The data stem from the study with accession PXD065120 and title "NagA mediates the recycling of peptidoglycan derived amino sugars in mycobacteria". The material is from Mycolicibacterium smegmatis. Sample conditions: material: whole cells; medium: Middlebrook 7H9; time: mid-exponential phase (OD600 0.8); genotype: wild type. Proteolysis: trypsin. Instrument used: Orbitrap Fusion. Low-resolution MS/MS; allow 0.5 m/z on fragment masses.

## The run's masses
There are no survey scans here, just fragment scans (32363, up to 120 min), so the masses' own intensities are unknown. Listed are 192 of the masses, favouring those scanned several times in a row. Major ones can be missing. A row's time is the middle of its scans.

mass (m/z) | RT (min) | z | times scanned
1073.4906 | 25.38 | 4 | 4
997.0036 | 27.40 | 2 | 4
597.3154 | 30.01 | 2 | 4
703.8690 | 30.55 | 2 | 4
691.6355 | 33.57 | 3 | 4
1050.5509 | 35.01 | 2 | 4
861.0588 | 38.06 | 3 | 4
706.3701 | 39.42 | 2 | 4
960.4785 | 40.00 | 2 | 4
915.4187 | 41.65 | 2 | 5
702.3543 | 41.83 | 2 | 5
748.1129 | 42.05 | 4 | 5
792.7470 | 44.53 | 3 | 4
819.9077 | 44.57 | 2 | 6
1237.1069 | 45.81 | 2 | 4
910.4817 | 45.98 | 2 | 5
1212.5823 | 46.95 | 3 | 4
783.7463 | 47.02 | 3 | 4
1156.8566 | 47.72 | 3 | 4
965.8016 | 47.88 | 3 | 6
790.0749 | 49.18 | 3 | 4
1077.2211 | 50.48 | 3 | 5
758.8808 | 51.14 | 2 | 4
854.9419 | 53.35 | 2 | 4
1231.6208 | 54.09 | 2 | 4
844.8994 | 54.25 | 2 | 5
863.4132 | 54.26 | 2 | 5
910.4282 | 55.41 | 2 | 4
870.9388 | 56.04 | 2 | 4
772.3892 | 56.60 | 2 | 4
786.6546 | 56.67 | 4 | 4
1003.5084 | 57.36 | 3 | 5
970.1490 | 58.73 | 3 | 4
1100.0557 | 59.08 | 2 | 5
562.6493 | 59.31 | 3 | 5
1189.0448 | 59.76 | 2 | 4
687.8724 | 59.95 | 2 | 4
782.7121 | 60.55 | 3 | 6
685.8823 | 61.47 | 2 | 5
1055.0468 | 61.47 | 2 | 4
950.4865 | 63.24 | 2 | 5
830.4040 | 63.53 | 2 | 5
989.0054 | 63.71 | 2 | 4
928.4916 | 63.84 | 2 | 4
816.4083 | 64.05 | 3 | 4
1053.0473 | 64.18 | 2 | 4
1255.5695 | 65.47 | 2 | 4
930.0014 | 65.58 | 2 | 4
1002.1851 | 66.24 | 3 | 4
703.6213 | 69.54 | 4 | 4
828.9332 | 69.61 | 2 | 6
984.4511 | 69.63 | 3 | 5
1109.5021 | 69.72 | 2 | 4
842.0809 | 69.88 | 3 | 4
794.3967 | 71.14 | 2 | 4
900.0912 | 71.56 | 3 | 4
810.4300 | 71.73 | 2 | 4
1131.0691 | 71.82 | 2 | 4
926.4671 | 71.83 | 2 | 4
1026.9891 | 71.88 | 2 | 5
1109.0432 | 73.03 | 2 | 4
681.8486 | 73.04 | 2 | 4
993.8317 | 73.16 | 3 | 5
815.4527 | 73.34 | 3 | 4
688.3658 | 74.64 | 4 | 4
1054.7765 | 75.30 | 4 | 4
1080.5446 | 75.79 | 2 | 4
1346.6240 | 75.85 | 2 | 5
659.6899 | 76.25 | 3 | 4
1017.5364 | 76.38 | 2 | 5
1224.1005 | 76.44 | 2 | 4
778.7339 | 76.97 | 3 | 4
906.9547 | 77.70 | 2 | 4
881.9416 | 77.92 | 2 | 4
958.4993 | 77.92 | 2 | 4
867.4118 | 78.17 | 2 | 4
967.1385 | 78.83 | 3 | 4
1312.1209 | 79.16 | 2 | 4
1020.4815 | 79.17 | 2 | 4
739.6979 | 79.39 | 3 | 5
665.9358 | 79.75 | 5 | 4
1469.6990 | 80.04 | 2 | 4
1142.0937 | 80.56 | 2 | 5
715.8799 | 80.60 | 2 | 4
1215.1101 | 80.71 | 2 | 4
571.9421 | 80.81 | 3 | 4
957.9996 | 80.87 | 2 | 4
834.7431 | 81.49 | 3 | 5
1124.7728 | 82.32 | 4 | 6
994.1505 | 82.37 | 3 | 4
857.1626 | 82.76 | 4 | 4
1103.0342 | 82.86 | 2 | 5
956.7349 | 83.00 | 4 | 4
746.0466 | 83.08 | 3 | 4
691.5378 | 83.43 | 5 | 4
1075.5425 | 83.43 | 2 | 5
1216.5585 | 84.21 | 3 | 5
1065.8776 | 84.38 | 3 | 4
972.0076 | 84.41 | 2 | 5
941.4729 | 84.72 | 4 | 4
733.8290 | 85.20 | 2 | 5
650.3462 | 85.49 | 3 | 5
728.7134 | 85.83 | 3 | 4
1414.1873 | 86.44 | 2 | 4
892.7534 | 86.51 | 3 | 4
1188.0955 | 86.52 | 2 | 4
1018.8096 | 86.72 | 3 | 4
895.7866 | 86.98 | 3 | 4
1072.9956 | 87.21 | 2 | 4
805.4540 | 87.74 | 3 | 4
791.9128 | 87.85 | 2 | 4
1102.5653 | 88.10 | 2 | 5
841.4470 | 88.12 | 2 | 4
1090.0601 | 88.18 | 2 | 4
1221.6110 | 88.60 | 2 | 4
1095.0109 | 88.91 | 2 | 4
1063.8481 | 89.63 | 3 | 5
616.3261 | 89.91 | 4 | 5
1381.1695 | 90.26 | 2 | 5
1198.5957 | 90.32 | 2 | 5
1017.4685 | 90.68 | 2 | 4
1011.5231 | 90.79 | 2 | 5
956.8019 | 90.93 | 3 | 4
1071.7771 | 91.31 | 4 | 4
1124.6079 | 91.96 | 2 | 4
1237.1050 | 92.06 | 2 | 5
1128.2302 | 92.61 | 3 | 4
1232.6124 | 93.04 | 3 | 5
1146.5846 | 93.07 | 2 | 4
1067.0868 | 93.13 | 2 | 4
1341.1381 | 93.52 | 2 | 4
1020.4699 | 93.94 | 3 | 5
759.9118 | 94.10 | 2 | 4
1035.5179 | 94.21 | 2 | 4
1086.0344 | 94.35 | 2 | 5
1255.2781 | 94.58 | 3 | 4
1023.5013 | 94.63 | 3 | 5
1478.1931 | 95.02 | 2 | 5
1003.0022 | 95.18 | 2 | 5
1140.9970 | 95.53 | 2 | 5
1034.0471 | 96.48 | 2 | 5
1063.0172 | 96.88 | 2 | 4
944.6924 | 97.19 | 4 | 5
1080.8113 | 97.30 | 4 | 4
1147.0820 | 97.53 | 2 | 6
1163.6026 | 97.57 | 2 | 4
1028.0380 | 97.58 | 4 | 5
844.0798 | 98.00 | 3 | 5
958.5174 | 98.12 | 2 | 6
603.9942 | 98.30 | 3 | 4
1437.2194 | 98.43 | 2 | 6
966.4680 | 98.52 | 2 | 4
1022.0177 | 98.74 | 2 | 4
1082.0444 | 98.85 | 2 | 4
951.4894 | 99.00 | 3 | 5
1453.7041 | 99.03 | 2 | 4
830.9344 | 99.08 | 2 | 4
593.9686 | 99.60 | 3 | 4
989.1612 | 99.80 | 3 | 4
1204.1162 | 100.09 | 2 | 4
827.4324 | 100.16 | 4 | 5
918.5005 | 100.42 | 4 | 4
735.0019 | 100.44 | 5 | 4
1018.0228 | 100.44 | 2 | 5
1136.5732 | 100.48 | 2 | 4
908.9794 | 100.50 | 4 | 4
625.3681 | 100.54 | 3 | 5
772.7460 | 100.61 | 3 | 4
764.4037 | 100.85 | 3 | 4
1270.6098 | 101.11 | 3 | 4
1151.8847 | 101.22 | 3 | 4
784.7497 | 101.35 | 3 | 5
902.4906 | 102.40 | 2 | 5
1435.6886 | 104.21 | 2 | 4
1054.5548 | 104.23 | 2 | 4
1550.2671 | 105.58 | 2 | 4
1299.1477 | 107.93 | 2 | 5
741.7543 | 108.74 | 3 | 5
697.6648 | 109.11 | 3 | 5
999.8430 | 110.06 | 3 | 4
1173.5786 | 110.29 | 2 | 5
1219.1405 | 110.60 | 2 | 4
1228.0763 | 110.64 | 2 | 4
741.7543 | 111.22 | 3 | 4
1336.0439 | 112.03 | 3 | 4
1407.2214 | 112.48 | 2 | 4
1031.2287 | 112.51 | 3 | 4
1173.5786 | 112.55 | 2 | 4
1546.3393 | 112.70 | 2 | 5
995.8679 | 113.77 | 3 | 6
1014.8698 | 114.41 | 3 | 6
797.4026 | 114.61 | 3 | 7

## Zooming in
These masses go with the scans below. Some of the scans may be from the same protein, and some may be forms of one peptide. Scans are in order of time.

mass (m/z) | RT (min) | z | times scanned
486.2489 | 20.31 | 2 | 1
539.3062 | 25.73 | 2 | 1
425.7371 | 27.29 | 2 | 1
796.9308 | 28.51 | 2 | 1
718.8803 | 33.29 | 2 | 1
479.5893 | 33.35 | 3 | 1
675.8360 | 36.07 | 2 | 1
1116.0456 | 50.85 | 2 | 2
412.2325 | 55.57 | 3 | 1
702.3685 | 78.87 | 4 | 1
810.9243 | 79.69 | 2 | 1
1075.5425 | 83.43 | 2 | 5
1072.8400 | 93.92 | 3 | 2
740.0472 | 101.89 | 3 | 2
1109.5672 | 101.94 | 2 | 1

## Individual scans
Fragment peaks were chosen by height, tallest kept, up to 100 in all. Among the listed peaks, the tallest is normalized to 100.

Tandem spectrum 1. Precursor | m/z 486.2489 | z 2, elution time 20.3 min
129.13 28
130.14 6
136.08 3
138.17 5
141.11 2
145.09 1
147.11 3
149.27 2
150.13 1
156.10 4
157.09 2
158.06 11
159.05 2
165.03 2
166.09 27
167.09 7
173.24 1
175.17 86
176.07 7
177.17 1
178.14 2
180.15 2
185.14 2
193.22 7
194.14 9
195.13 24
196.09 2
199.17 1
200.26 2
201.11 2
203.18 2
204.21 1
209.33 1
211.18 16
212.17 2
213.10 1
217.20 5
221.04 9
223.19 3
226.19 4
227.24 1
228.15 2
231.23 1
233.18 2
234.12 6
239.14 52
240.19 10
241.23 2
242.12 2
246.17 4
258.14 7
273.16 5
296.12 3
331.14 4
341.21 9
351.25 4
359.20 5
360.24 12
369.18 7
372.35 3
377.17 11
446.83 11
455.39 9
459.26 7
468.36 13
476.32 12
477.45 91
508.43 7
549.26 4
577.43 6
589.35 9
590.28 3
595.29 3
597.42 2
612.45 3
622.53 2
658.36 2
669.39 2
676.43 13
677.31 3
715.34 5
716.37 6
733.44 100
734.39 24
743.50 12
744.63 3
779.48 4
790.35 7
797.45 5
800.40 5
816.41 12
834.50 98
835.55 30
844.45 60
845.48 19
Candidate peptides: {"HTGSLVSDR": "99%"}
Protein: Large ribosomal subunit assembly factor BipA (typA, I7G6X1)
Peak identities:
- y_1-17, 158.06
- y_1, 175.17
- a_2, 211.18
- b_2-18, 221.04
- b_2, 239.14
- y_2-17, 273.16
- b_3, 296.12
- y_3-18, 359.20
- y_3-17, 360.24
- y_3, 377.17
- y_4-17, 459.26
- y_4, 476.32
- prec-18^2, 477.45
- b_6-18, 577.43
- y_5, 589.35
- y_5 isotope, 590.28
- b_6, 595.29
- y_6, 676.43
- y_6 isotope, 677.31
- y_7-18, 715.34
- y_7-17, 716.37
- y_7, 733.44
- y_7 isotope, 734.39
- b_8-18, 779.48
- b_8, 797.45
- y_8-18, 816.41
- y_8, 834.50
- y_8 isotope, 835.55

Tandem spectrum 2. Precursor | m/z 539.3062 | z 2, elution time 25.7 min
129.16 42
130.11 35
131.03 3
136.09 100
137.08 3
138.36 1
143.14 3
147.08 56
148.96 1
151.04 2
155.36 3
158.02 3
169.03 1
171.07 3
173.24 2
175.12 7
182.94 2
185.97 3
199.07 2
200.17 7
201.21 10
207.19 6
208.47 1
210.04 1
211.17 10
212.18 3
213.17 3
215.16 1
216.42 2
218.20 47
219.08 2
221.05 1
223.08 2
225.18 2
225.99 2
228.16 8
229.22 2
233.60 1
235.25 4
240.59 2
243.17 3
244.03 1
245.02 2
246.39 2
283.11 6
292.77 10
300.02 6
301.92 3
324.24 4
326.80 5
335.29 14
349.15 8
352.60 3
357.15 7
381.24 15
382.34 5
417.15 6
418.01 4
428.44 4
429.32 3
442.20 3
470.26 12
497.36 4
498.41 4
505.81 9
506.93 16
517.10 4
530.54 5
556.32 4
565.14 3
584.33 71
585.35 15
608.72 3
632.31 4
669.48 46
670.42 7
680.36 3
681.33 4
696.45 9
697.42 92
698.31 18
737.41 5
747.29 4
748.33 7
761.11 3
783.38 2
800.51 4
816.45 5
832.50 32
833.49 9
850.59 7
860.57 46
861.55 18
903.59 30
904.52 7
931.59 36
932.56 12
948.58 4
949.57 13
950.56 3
Candidate peptides: {"ARIENIYAK": "99%"}
Protein: assimilatory sulfite reductase (ferredoxin) (MSMEI_4414, I7FQ98)
Peak identities:
- y_1-18, 129.16
- imm(Y), 136.09
- y_1, 147.08
- y_2-17, 201.21
- b_2-17, 211.17
- y_2, 218.20
- b_2, 228.16
- b_5^2, 292.77
- b_3-17, 324.24
- y_3, 381.24
- y_3 isotope, 382.34
- b_4, 470.26
- a_5, 556.32
- b_5, 584.33
- b_5 isotope, 585.35
- b_6-17, 680.36
- b_6, 697.42
- b_6 isotope, 698.31
- y_6, 737.41
- y_7, 850.59
- b_7, 860.57
- b_7 isotope, 861.55
- b_8, 931.59
- b_8 isotope, 932.56

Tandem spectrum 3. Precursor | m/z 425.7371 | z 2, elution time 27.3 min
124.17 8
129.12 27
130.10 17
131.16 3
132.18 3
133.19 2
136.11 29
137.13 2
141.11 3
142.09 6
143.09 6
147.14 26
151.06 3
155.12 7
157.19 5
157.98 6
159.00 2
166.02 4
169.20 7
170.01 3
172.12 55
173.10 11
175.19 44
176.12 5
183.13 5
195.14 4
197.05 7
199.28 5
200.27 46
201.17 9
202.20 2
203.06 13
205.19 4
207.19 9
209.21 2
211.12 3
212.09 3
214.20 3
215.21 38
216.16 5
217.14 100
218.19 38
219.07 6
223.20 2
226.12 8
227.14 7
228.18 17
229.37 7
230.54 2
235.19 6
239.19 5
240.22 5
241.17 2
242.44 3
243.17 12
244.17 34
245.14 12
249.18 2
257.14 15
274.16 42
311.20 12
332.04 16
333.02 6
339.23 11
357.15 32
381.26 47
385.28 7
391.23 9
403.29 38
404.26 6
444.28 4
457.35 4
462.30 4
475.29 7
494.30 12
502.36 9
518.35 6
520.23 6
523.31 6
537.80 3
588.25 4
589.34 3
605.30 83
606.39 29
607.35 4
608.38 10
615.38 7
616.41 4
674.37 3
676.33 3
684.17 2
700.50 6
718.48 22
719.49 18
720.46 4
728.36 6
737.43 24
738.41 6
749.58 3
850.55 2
Relative to scan 2, this peptide measures about 227.14 Da lighter. The peaks in common include that scan's y_1, y_2, y_3 and y_6. Shifted by that mass: scan 2's b_4 to 243.17 (b_2 here), b_5 to 357.15 (b_3 here).
Candidate peptides: {"IENIYAK": "99%"}
Protein: assimilatory sulfite reductase (ferredoxin) (MSMEI_4414, I7FQ98)
Peak identities:
- y_1-18, 129.12
- imm(Y), 136.11
- y_1, 147.14
- a_2, 215.21
- y_2, 218.19
- b_2-17, 226.12
- b_2, 243.17
- b_3-18, 339.23
- b_3, 357.15
- y_3, 381.26
- y_4, 494.30
- y_5, 608.38
- b_5-18, 615.38
- y_6, 737.43
- y_6 isotope, 738.41

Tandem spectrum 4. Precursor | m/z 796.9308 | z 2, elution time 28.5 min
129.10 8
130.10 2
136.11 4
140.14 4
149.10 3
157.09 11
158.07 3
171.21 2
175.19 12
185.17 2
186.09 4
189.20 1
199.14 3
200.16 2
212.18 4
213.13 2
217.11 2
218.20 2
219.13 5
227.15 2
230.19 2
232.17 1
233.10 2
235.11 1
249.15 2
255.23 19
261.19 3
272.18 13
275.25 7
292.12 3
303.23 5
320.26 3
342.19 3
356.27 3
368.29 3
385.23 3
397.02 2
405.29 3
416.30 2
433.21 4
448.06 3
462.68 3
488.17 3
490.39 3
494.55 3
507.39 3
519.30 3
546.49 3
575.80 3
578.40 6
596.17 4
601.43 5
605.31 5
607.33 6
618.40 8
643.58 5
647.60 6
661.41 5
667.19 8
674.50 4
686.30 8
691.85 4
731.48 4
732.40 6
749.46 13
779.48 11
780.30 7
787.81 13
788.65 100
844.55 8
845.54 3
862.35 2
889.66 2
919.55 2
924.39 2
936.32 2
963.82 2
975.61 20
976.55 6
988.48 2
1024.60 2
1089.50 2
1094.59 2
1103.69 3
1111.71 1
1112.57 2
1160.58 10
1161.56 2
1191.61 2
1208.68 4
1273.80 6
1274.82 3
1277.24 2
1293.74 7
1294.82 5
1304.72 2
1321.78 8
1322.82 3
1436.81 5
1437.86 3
Candidate peptides: {"RYIGKPEYSNLPR": "99%"}
Protein: assimilatory sulfite reductase (ferredoxin) (MSMEI_4414, I7FQ98)
Peak identities:
- a_1, 129.10
- imm(Y), 136.11
- y_1-18, 157.09
- y_1, 175.19
- y_2-17, 255.23
- y_2, 272.18
- b_2-17, 303.23
- b_2, 320.26
- y_3-17, 368.29
- y_3, 385.23
- a_3, 405.29
- b_3-17, 416.30
- b_4, 490.39
- b_5-17, 601.43
- b_5, 618.40
- y_6-18, 731.48
- y_6-17, 732.40
- y_6, 749.46
- prec-18^2, 787.81
- b_7, 844.55
- b_7 isotope, 845.54
- y_8, 975.61
- y_8 isotope, 976.55
- b_9, 1094.59
- y_9, 1103.69
- y_10, 1160.58
- y_10 isotope, 1161.56
- b_10-17, 1191.61
- b_10, 1208.68
- y_11, 1273.80
- y_11 isotope, 1274.82
- a_11, 1293.74
- b_11-17, 1304.72
- b_11, 1321.78
- b_11 isotope, 1322.82
- y_12, 1436.81
- y_12 isotope, 1437.86

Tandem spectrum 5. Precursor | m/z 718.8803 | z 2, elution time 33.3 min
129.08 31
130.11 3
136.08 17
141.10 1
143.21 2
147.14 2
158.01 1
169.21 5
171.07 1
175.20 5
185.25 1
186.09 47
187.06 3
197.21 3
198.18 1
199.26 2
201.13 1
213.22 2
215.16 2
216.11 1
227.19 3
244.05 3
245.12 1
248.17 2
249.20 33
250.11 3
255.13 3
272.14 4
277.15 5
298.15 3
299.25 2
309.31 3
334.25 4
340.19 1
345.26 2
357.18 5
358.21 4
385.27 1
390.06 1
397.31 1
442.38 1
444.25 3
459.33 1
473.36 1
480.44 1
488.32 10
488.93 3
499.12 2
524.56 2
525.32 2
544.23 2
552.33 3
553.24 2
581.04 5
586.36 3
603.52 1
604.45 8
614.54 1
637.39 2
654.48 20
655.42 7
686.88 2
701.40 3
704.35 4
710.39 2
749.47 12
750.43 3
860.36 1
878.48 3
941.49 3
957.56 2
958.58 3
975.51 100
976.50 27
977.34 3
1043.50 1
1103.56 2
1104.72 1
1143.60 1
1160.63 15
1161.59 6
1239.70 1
Relative to scan 4, this peptide measures about 156.10 Da lighter. Recurring here: scan 4's y_1, y_2, y_6, y_8 and y_10. Moved by the same mass: scan 4's b_4 to 334.25 (b_3 here).
Candidate peptides: {"YIGKPEYSNLPR": "99%"}
Protein: assimilatory sulfite reductase (ferredoxin) (MSMEI_4414, I7FQ98)
Peak identities:
- y_1, 175.20
- a_2, 249.20
- y_2-17, 255.13
- y_2, 272.14
- b_2, 277.15
- b_3, 334.25
- b_4-18, 444.25
- y_8^2, 488.32
- y_9^2, 552.33
- y_10^2, 581.04
- y_5, 586.36
- y_6, 749.47
- y_6 isotope, 750.43
- y_7, 878.48
- y_8-18, 957.56
- y_8-17, 958.58
- y_8, 975.51
- y_8 isotope, 976.50
- y_10, 1160.63
- y_10 isotope, 1161.59

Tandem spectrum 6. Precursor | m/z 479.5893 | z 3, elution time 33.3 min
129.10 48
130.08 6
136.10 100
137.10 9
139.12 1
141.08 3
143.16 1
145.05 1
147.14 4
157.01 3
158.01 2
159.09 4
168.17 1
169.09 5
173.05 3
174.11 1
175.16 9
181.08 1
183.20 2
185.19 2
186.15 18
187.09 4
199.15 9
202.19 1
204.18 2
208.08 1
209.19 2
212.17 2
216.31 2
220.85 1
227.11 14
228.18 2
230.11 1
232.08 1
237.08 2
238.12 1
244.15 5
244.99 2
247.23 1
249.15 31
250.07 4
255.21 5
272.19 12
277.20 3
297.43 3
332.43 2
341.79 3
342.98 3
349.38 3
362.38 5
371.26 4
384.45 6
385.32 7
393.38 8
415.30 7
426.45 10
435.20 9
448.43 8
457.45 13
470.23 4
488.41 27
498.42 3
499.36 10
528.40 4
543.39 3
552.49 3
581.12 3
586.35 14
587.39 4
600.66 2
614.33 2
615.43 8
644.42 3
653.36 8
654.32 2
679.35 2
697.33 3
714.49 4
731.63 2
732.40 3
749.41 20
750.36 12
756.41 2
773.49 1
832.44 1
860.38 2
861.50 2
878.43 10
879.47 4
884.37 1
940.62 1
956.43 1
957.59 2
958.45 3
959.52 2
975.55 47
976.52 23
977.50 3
The same neutral mass as scan 5, in a different charge state and at about the same time. Shared peaks include scan 5's y_1, y_2, y_5, y_6, y_7, y_8, y_8^2 and y_9^2.
Candidate peptides: {"YIGKPEYSNLPR": "99%"}
Protein: assimilatory sulfite reductase (ferredoxin) (MSMEI_4414, I7FQ98)
Peak identities:
- imm(Y), 136.10
- y_1, 175.16
- a_2, 249.15
- y_2-17, 255.21
- y_2, 272.19
- b_2, 277.20
- y_3, 385.32
- b_7^2, 426.45
- y_8^2, 488.41
- y_4, 499.36
- y_9^2, 552.49
- y_5, 586.35
- y_5 isotope, 587.39
- y_6-17, 732.40
- y_6, 749.41
- y_6 isotope, 750.36
- y_7, 878.43
- y_7 isotope, 879.47
- y_8, 975.55
- y_8 isotope, 976.52

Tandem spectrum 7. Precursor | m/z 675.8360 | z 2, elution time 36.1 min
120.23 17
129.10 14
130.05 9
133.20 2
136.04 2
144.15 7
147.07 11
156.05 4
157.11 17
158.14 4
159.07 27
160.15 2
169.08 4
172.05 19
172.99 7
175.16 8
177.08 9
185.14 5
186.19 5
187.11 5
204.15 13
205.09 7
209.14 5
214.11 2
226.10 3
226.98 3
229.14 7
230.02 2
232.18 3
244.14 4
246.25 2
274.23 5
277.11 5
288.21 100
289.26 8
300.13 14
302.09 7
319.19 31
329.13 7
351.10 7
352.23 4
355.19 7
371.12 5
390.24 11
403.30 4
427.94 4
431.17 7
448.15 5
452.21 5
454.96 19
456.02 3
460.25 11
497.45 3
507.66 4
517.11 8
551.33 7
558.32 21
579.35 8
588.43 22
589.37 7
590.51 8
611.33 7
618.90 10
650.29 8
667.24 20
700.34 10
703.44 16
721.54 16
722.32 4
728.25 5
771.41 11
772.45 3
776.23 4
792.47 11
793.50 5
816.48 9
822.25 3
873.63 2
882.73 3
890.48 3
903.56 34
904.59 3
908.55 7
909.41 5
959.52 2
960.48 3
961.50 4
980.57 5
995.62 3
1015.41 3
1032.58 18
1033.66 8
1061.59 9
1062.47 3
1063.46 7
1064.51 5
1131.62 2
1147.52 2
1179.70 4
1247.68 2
Candidate peptides: {"NGFESIDKGDLR": "99%"}
Protein: assimilatory sulfite reductase (ferredoxin) (MSMEI_4414, I7FQ98)
Peak identities:
- imm(F), 120.23
- a_2, 144.15
- y_1-18, 157.11
- b_2, 172.05
- y_1, 175.16
- y_2, 288.21
- b_3-17, 302.09
- b_3, 319.19
- y_3, 403.30
- b_4-17, 431.17
- b_4, 448.15
- y_4, 460.25
- y_9^2 or b_5-18, 517.11
- y_5, 588.43
- y_5 isotope, 589.37
- y_11^2, 618.90
- y_6, 703.44
- y_7, 816.48
- y_8, 903.56
- y_8 isotope, 904.59
- y_9, 1032.58
- y_9 isotope, 1033.66
- b_10, 1063.46
- b_10 isotope, 1064.51
- y_10, 1179.70

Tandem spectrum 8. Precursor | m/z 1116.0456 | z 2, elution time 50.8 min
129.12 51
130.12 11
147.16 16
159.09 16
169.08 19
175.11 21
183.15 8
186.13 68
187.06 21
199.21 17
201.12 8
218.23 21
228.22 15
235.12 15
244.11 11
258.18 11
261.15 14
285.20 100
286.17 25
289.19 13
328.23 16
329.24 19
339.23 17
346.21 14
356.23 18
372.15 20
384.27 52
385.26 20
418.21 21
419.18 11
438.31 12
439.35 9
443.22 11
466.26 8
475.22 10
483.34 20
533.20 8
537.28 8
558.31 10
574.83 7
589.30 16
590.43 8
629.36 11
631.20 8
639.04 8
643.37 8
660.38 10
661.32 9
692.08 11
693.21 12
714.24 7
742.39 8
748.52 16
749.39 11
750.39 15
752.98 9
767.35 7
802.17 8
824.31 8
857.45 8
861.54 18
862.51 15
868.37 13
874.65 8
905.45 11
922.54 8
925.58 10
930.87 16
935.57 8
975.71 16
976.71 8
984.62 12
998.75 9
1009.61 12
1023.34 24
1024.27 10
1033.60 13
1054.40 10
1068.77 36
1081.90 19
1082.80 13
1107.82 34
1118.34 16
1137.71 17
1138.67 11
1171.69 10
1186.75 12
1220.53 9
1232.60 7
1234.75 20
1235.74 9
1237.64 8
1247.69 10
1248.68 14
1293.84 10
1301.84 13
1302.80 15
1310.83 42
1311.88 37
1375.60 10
Candidate peptides: {"GEGQWALGYREPLNANEQAK": "99%"}
Protein: assimilatory sulfite reductase (ferredoxin) (MSMEI_4414, I7FQ98)
Peak identities:
- y_1-18, 129.12
- y_1, 147.16
- b_2-18, 169.08
- y_2-17, 201.12
- y_2, 218.23
- b_3, 244.11
- y_3-18, 328.23
- y_3, 346.21
- b_4, 372.15
- y_4, 475.22
- b_5, 558.31
- y_5, 589.30
- y_5 isotope, 590.43
- b_6, 629.36
- y_6-17, 643.37
- y_6, 660.38
- a_7, 714.24
- b_7, 742.39
- y_14^2, 802.17
- y_9, 984.62
- b_11, 1247.69

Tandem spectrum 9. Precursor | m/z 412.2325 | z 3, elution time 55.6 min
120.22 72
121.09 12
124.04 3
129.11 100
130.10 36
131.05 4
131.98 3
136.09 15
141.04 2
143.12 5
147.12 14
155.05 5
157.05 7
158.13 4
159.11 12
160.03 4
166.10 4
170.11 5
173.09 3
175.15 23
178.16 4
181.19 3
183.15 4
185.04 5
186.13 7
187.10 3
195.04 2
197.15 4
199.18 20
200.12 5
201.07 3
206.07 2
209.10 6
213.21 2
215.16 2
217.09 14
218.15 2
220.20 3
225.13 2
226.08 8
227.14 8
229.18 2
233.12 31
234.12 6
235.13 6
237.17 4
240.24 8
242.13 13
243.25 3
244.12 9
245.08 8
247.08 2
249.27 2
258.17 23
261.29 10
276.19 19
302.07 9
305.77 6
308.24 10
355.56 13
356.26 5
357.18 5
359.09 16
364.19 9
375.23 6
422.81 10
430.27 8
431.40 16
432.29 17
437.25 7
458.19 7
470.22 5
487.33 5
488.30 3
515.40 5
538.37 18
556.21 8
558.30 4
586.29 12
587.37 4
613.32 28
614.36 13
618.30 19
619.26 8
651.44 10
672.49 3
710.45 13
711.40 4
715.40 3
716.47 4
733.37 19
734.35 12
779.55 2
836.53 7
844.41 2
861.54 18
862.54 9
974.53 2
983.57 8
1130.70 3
Candidate peptides: {"FLIKDWGVEK": "99%"}
Protein: assimilatory sulfite reductase (ferredoxin) (MSMEI_4414, I7FQ98)
Peak identities:
- imm(F), 120.22
- y_1-18, 129.11
- y_1, 147.12
- imm(W), 159.11
- a_2, 233.12
- y_2-18, 258.17
- b_2, 261.29
- y_2, 276.19
- b_3-18, 356.26
- y_3, 375.23
- y_7^2, 431.40
- y_4, 432.29
- y_5, 618.30
- y_5 isotope, 619.26
- y_6, 733.37
- y_6 isotope, 734.35
- y_7, 861.54
- y_7 isotope, 862.54
- y_8, 974.53

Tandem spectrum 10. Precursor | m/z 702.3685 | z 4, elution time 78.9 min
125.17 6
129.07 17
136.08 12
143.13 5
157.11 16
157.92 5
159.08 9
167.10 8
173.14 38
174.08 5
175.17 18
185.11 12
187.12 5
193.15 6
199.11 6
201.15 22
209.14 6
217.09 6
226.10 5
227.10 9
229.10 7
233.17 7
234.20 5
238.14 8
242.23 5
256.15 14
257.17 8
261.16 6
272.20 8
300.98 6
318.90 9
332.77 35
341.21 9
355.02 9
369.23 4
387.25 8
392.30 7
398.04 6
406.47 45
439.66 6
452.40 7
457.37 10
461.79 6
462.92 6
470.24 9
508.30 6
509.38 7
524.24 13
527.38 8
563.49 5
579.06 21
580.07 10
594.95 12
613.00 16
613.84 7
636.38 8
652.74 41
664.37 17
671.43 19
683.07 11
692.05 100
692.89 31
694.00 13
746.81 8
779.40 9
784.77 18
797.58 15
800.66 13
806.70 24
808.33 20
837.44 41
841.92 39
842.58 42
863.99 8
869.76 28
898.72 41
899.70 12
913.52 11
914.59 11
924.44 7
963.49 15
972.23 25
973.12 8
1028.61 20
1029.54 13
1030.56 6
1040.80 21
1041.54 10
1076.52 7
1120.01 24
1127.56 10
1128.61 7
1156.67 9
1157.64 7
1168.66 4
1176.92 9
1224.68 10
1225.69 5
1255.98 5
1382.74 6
Candidate peptides: {"LSPSALSAHFIAGGDPEKDLEFHIVR": "99%"}
Protein: Acyl-CoA thioesterase II TesB1 (tesB-1, I7FDM1)
Peak identities:
- y_1-18, 157.11
- a_2, 173.14
- y_1, 175.17
- b_2, 201.15
- y_2-18, 256.15
- y_3-18, 369.23
- y_3, 387.25
- y_7^2, 457.37
- y_4, 524.24
- y_9^2, 579.06
- y_5, 671.43
- y_11^2, 692.05
- y_20^3, 746.81
- y_21^3, 784.77
- y_14-18^2, 797.58
- y_6, 800.66
- y_14^2, 806.70
- y_22^3, 808.33
- y_23^3, 837.44
- y_15^2, 841.92
- y_24^3, 869.76
- y_16^2 or y_25^3, 898.72
- y_7, 913.52
- y_17^2, 972.23
- y_8, 1028.61
- y_8 isotope, 1029.54
- y_18^2, 1040.80
- y_20^2, 1120.01
- y_9, 1156.67
- y_9 isotope, 1157.64
- y_11, 1382.74

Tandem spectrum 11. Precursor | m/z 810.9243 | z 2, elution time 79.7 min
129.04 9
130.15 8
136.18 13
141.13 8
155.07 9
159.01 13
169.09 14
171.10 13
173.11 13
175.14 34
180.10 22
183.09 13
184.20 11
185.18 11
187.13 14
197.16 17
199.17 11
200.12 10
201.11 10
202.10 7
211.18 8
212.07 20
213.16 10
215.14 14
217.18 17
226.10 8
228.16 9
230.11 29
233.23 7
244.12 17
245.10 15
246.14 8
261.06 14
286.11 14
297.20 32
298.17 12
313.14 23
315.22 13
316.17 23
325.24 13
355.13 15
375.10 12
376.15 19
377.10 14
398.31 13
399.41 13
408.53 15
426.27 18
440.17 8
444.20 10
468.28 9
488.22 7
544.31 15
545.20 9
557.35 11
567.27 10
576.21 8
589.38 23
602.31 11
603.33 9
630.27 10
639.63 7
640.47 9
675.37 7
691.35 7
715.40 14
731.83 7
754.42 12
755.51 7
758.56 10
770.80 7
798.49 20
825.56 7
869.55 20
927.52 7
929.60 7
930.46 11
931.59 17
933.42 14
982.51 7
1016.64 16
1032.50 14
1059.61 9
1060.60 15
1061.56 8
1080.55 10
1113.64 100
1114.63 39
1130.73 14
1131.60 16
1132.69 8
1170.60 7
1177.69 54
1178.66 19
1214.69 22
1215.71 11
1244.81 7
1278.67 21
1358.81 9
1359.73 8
Candidate peptides: {"AGTITPFAM[Oxidation]IQLADR": "99%"}
Protein: Large ribosomal subunit assembly factor BipA (typA, I7G6X1)
Peak identities:
- b_2, 129.04
- y_1, 175.14
- b_3-18, 212.07
- b_3, 230.11
- a_4, 315.22
- b_4-18, 325.24
- b_5-18, 426.27
- b_5, 444.20
- y_10^2, 589.38
- y_5, 602.31
- y_6, 715.40
- y_8, 933.42
- y_9, 1080.55
- y_10, 1177.69
- y_10 isotope, 1178.66
- y_11, 1278.67

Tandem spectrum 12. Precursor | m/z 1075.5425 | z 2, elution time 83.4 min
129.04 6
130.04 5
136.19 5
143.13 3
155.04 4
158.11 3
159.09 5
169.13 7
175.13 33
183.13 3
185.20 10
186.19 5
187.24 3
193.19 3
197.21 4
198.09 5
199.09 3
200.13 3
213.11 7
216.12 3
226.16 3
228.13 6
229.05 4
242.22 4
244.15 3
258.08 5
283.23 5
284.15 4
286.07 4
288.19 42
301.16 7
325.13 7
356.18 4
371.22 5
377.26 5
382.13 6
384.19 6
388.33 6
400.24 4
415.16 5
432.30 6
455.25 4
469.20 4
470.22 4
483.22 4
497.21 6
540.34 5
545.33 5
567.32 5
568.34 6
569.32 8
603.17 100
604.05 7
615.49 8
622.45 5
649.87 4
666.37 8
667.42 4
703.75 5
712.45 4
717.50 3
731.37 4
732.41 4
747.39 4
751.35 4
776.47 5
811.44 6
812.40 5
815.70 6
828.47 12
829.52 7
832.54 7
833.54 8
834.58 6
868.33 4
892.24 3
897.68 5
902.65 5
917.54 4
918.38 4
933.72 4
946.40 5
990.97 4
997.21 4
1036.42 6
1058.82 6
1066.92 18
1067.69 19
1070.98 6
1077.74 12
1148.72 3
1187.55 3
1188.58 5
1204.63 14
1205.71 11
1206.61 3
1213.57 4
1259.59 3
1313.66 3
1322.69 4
Candidate peptides: {"GTGIANAVFDGYRPWAGEIR": "90%"}
Protein: Large ribosomal subunit assembly factor BipA (typA, I7G6X1)
Peak identities:
- imm(Y), 136.19
- y_1-17, 158.11
- y_1, 175.13
- b_3-18, 198.09
- b_3, 216.12
- y_2, 288.19
- a_4, 301.16
- b_5-18, 382.13
- b_6-17, 497.21
- y_5, 545.33
- b_7-18, 567.32
- b_7-17, 568.34
- y_10^2, 603.17
- b_8-18, 666.37
- y_6, 731.37
- y_7-17, 811.44
- y_7, 828.47
- y_7 isotope, 829.52
- b_10, 946.40
- y_10, 1204.63
- y_10 isotope, 1205.71
- b_13, 1322.69

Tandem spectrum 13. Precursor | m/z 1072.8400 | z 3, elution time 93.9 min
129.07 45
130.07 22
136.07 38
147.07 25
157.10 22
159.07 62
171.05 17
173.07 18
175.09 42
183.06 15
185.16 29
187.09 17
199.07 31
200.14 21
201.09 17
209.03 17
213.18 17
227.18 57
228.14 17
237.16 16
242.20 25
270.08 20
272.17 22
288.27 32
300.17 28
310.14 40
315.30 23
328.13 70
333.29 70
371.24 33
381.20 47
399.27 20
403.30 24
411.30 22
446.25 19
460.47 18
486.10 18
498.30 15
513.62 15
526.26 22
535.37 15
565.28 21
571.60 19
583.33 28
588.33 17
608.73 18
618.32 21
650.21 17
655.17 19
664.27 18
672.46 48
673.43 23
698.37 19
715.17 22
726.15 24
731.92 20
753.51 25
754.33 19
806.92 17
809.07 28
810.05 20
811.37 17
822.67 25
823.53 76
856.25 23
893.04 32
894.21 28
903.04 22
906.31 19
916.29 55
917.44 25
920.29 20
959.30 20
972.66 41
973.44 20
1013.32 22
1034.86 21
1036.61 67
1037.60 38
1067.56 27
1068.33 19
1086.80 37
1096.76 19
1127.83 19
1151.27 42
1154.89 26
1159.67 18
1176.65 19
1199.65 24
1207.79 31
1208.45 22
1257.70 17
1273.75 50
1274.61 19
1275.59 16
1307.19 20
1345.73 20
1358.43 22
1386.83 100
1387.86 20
Candidate peptides: {"DTADISDRENVQYHWIQVENMPEIWK": "99%"}
Protein: assimilatory sulfite reductase (ferredoxin) (MSMEI_4414, I7FQ98)
Peak identities:
- imm(Y), 136.07
- y_1, 147.07
- imm(W), 159.07
- b_3 or y_4^2, 288.27
- y_2-18, 315.30
- y_2, 333.29
- b_4, 403.30
- y_3, 446.25
- b_5-18, 498.30
- y_5, 672.46
- y_5 isotope, 673.43
- b_15^2, 916.29
- b_16^2, 972.66
- b_17^2, 1036.61
- b_11-17, 1199.65
- b_20^2, 1207.79
- y_10, 1273.75
- y_10 isotope, 1274.61
- y_11, 1386.83
- y_11 isotope, 1387.86

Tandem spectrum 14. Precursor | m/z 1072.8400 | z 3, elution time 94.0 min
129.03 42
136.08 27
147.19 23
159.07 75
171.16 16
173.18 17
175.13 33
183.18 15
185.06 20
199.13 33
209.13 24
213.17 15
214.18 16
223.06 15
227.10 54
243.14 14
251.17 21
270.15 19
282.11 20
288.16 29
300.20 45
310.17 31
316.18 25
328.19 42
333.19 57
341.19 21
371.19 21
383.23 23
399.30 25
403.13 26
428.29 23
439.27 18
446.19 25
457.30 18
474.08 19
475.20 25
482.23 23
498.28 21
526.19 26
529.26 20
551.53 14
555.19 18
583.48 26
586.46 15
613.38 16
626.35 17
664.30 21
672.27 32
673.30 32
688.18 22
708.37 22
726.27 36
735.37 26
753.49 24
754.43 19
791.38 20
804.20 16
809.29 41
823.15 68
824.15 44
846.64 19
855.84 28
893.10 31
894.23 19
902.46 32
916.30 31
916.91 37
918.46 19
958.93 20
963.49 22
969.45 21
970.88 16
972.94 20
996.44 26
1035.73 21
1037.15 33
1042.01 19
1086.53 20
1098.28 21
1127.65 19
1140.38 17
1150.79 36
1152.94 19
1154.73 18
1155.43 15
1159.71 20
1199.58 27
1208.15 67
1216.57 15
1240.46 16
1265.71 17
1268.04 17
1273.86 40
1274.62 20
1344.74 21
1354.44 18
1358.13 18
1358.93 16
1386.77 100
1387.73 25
The same precursor as scan 13 and at about the same time. The peaks in common include scan 13's b_4, b_15^2, b_16^2, y_1, y_2, y_3, y_5 and y_11.
Candidate peptides: {"DTADISDRENVQYHWIQVENMPEIWK": "99%"}
Protein: assimilatory sulfite reductase (ferredoxin) (MSMEI_4414, I7FQ98)
Peak identities:
- imm(Y), 136.08
- y_1, 147.19
- imm(W), 159.07
- b_2-18, 199.13
- b_3-18, 270.15
- b_3, 288.16
- y_2-17, 316.18
- y_2, 333.19
- b_4, 403.13
- y_3-18, 428.29
- y_3, 446.19
- b_5-18, 498.28
- y_5, 672.27
- b_12^2, 673.30
- b_14^2, 823.15
- b_15^2, 916.30
- b_16-18^2, 963.49
- b_16^2, 972.94
- b_19^2, 1150.79
- b_11-17, 1199.58
- b_11, 1216.57
- b_12, 1344.74
- y_11, 1386.77
- y_11 isotope, 1387.73

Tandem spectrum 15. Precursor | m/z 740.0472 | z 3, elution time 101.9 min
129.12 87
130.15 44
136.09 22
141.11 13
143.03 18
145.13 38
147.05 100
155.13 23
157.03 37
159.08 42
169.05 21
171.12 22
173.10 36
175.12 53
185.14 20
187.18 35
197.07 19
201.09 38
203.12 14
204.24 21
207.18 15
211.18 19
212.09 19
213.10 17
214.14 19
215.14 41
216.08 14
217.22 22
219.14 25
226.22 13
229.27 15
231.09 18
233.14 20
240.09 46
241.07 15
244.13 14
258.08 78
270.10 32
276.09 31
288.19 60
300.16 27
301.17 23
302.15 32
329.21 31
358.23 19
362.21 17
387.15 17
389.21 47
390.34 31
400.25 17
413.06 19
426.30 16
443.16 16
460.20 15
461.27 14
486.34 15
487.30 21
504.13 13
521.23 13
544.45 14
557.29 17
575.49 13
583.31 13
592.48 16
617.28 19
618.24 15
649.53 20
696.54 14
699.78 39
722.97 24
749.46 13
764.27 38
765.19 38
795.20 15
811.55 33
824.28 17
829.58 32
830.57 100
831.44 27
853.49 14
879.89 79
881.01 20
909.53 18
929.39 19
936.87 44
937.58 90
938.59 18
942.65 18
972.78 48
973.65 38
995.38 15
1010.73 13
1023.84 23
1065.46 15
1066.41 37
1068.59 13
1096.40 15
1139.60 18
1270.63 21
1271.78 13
Candidate peptides: {"SSTADVMETLARPLELDLEK": "99%"}
Protein: Large ribosomal subunit assembly factor BipA (typA, I7G6X1)
Peak identities:
- y_1-18, 129.12
- y_1, 147.05
- b_2-18, 157.03
- b_2, 175.12
- b_3-18 or y_2-18, 258.08
- y_2 or b_3, 276.09
- y_3, 389.21
- y_4, 504.13
- y_10^2, 592.48
- y_5, 617.28
- y_12^2, 699.78
- y_13^2, 764.27
- y_14^2, 829.58
- y_16^2, 936.87
- y_19^2, 1066.41

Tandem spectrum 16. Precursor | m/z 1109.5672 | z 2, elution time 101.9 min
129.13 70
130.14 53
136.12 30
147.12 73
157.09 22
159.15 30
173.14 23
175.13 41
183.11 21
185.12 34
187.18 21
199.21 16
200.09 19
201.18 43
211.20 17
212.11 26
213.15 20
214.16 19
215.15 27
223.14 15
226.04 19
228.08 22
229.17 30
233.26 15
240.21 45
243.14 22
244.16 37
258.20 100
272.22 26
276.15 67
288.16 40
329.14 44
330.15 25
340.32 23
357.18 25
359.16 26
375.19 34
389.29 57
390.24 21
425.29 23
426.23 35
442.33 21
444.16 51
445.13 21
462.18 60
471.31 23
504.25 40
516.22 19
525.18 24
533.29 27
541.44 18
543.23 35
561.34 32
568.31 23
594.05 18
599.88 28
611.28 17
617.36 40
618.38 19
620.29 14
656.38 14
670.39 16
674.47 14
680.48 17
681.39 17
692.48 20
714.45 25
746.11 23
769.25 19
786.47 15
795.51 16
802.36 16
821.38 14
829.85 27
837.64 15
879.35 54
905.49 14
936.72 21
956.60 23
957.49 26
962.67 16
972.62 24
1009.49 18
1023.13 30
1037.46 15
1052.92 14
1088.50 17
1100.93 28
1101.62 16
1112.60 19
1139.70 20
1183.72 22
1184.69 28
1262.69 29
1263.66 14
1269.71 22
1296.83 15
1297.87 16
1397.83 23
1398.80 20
The same neutral mass as scan 15, at another charge and at about the same time. Shared peaks include that scan's b_2, y_3, y_4, y_5 and y_16^2.
Candidate peptides: {"SSTADVMETLARPLELDLEK": "99%"}
Protein: Large ribosomal subunit assembly factor BipA (typA, I7G6X1)
Peak identities:
- y_1-18, 129.13
- y_1 or a_2, 147.12
- b_2-18, 157.09
- b_2, 175.13
- b_3-18 or y_2-18, 258.20
- y_2 or b_3, 276.15
- b_4-18, 329.14
- y_3, 389.29
- y_3 isotope, 390.24
- b_5-18, 444.16
- b_5, 462.18
- y_4, 504.25
- a_6, 533.29
- b_6-18, 543.23
- b_6, 561.34
- y_5, 617.36
- y_5 isotope, 618.38
- b_8, 821.38
- y_15^2, 879.35
- y_16^2, 936.72
- y_8, 956.60
- b_11-18, 1088.50
- y_9, 1112.60
- y_10, 1183.72
- b_12, 1262.69
- b_12 isotope, 1263.66
- y_11, 1296.83
- y_11 isotope, 1297.87
- y_12, 1397.83
- y_12 isotope, 1398.80

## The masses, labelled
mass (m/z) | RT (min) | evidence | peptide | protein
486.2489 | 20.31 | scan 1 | HTGSLVSDR | typA
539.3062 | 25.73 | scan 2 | ARIENIYAK | assimilatory sulfite reductase (ferredoxin) (I7FQ98)
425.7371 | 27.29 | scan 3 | IENIYAK | assimilatory sulfite reductase (ferredoxin) (I7FQ98)
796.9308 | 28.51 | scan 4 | RYIGKPEYSNLPR | assimilatory sulfite reductase (ferredoxin) (I7FQ98)
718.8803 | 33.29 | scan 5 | YIGKPEYSNLPR | assimilatory sulfite reductase (ferredoxin) (I7FQ98)
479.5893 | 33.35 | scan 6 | YIGKPEYSNLPR | assimilatory sulfite reductase (ferredoxin) (I7FQ98)
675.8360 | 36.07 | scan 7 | NGFESIDKGDLR | assimilatory sulfite reductase (ferredoxin) (I7FQ98)
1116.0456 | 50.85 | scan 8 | GEGQWALGYREPLNANEQAK | assimilatory sulfite reductase (ferredoxin) (I7FQ98)
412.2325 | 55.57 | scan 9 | FLIKDWGVEK | assimilatory sulfite reductase (ferredoxin) (I7FQ98)
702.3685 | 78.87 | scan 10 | LSPSALSAHFIAGGDPEKDLEFHIVR | tesB-1
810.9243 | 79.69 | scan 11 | AGTITPFAM[Oxidation]IQLADR | typA
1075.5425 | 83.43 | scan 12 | GTGIANAVFDGYRPWAGEIR | typA
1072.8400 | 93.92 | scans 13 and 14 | DTADISDRENVQYHWIQVENMPEIWK | assimilatory sulfite reductase (ferredoxin) (I7FQ98)
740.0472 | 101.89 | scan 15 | SSTADVMETLARPLELDLEK | typA
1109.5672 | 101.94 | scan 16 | SSTADVMETLARPLELDLEK | typA

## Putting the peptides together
- Scans 1, 11, 12, 15 and 16: 4 peptides of Large ribosomal subunit assembly factor BipA (typA, I7G6X1). These scans cover residues 487-506, 509-532 and 573-592 of its 633 residues.
- Scans 2, 3, 4, 5, 6, 7, 8, 9, 13 and 14: 8 peptides of assimilatory sulfite reductase (ferredoxin) (MSMEI_4414, I7FQ98). These scans cover residues 26-45, 55-75, 138-163, 209-221 and 308-317 of its 569 residues.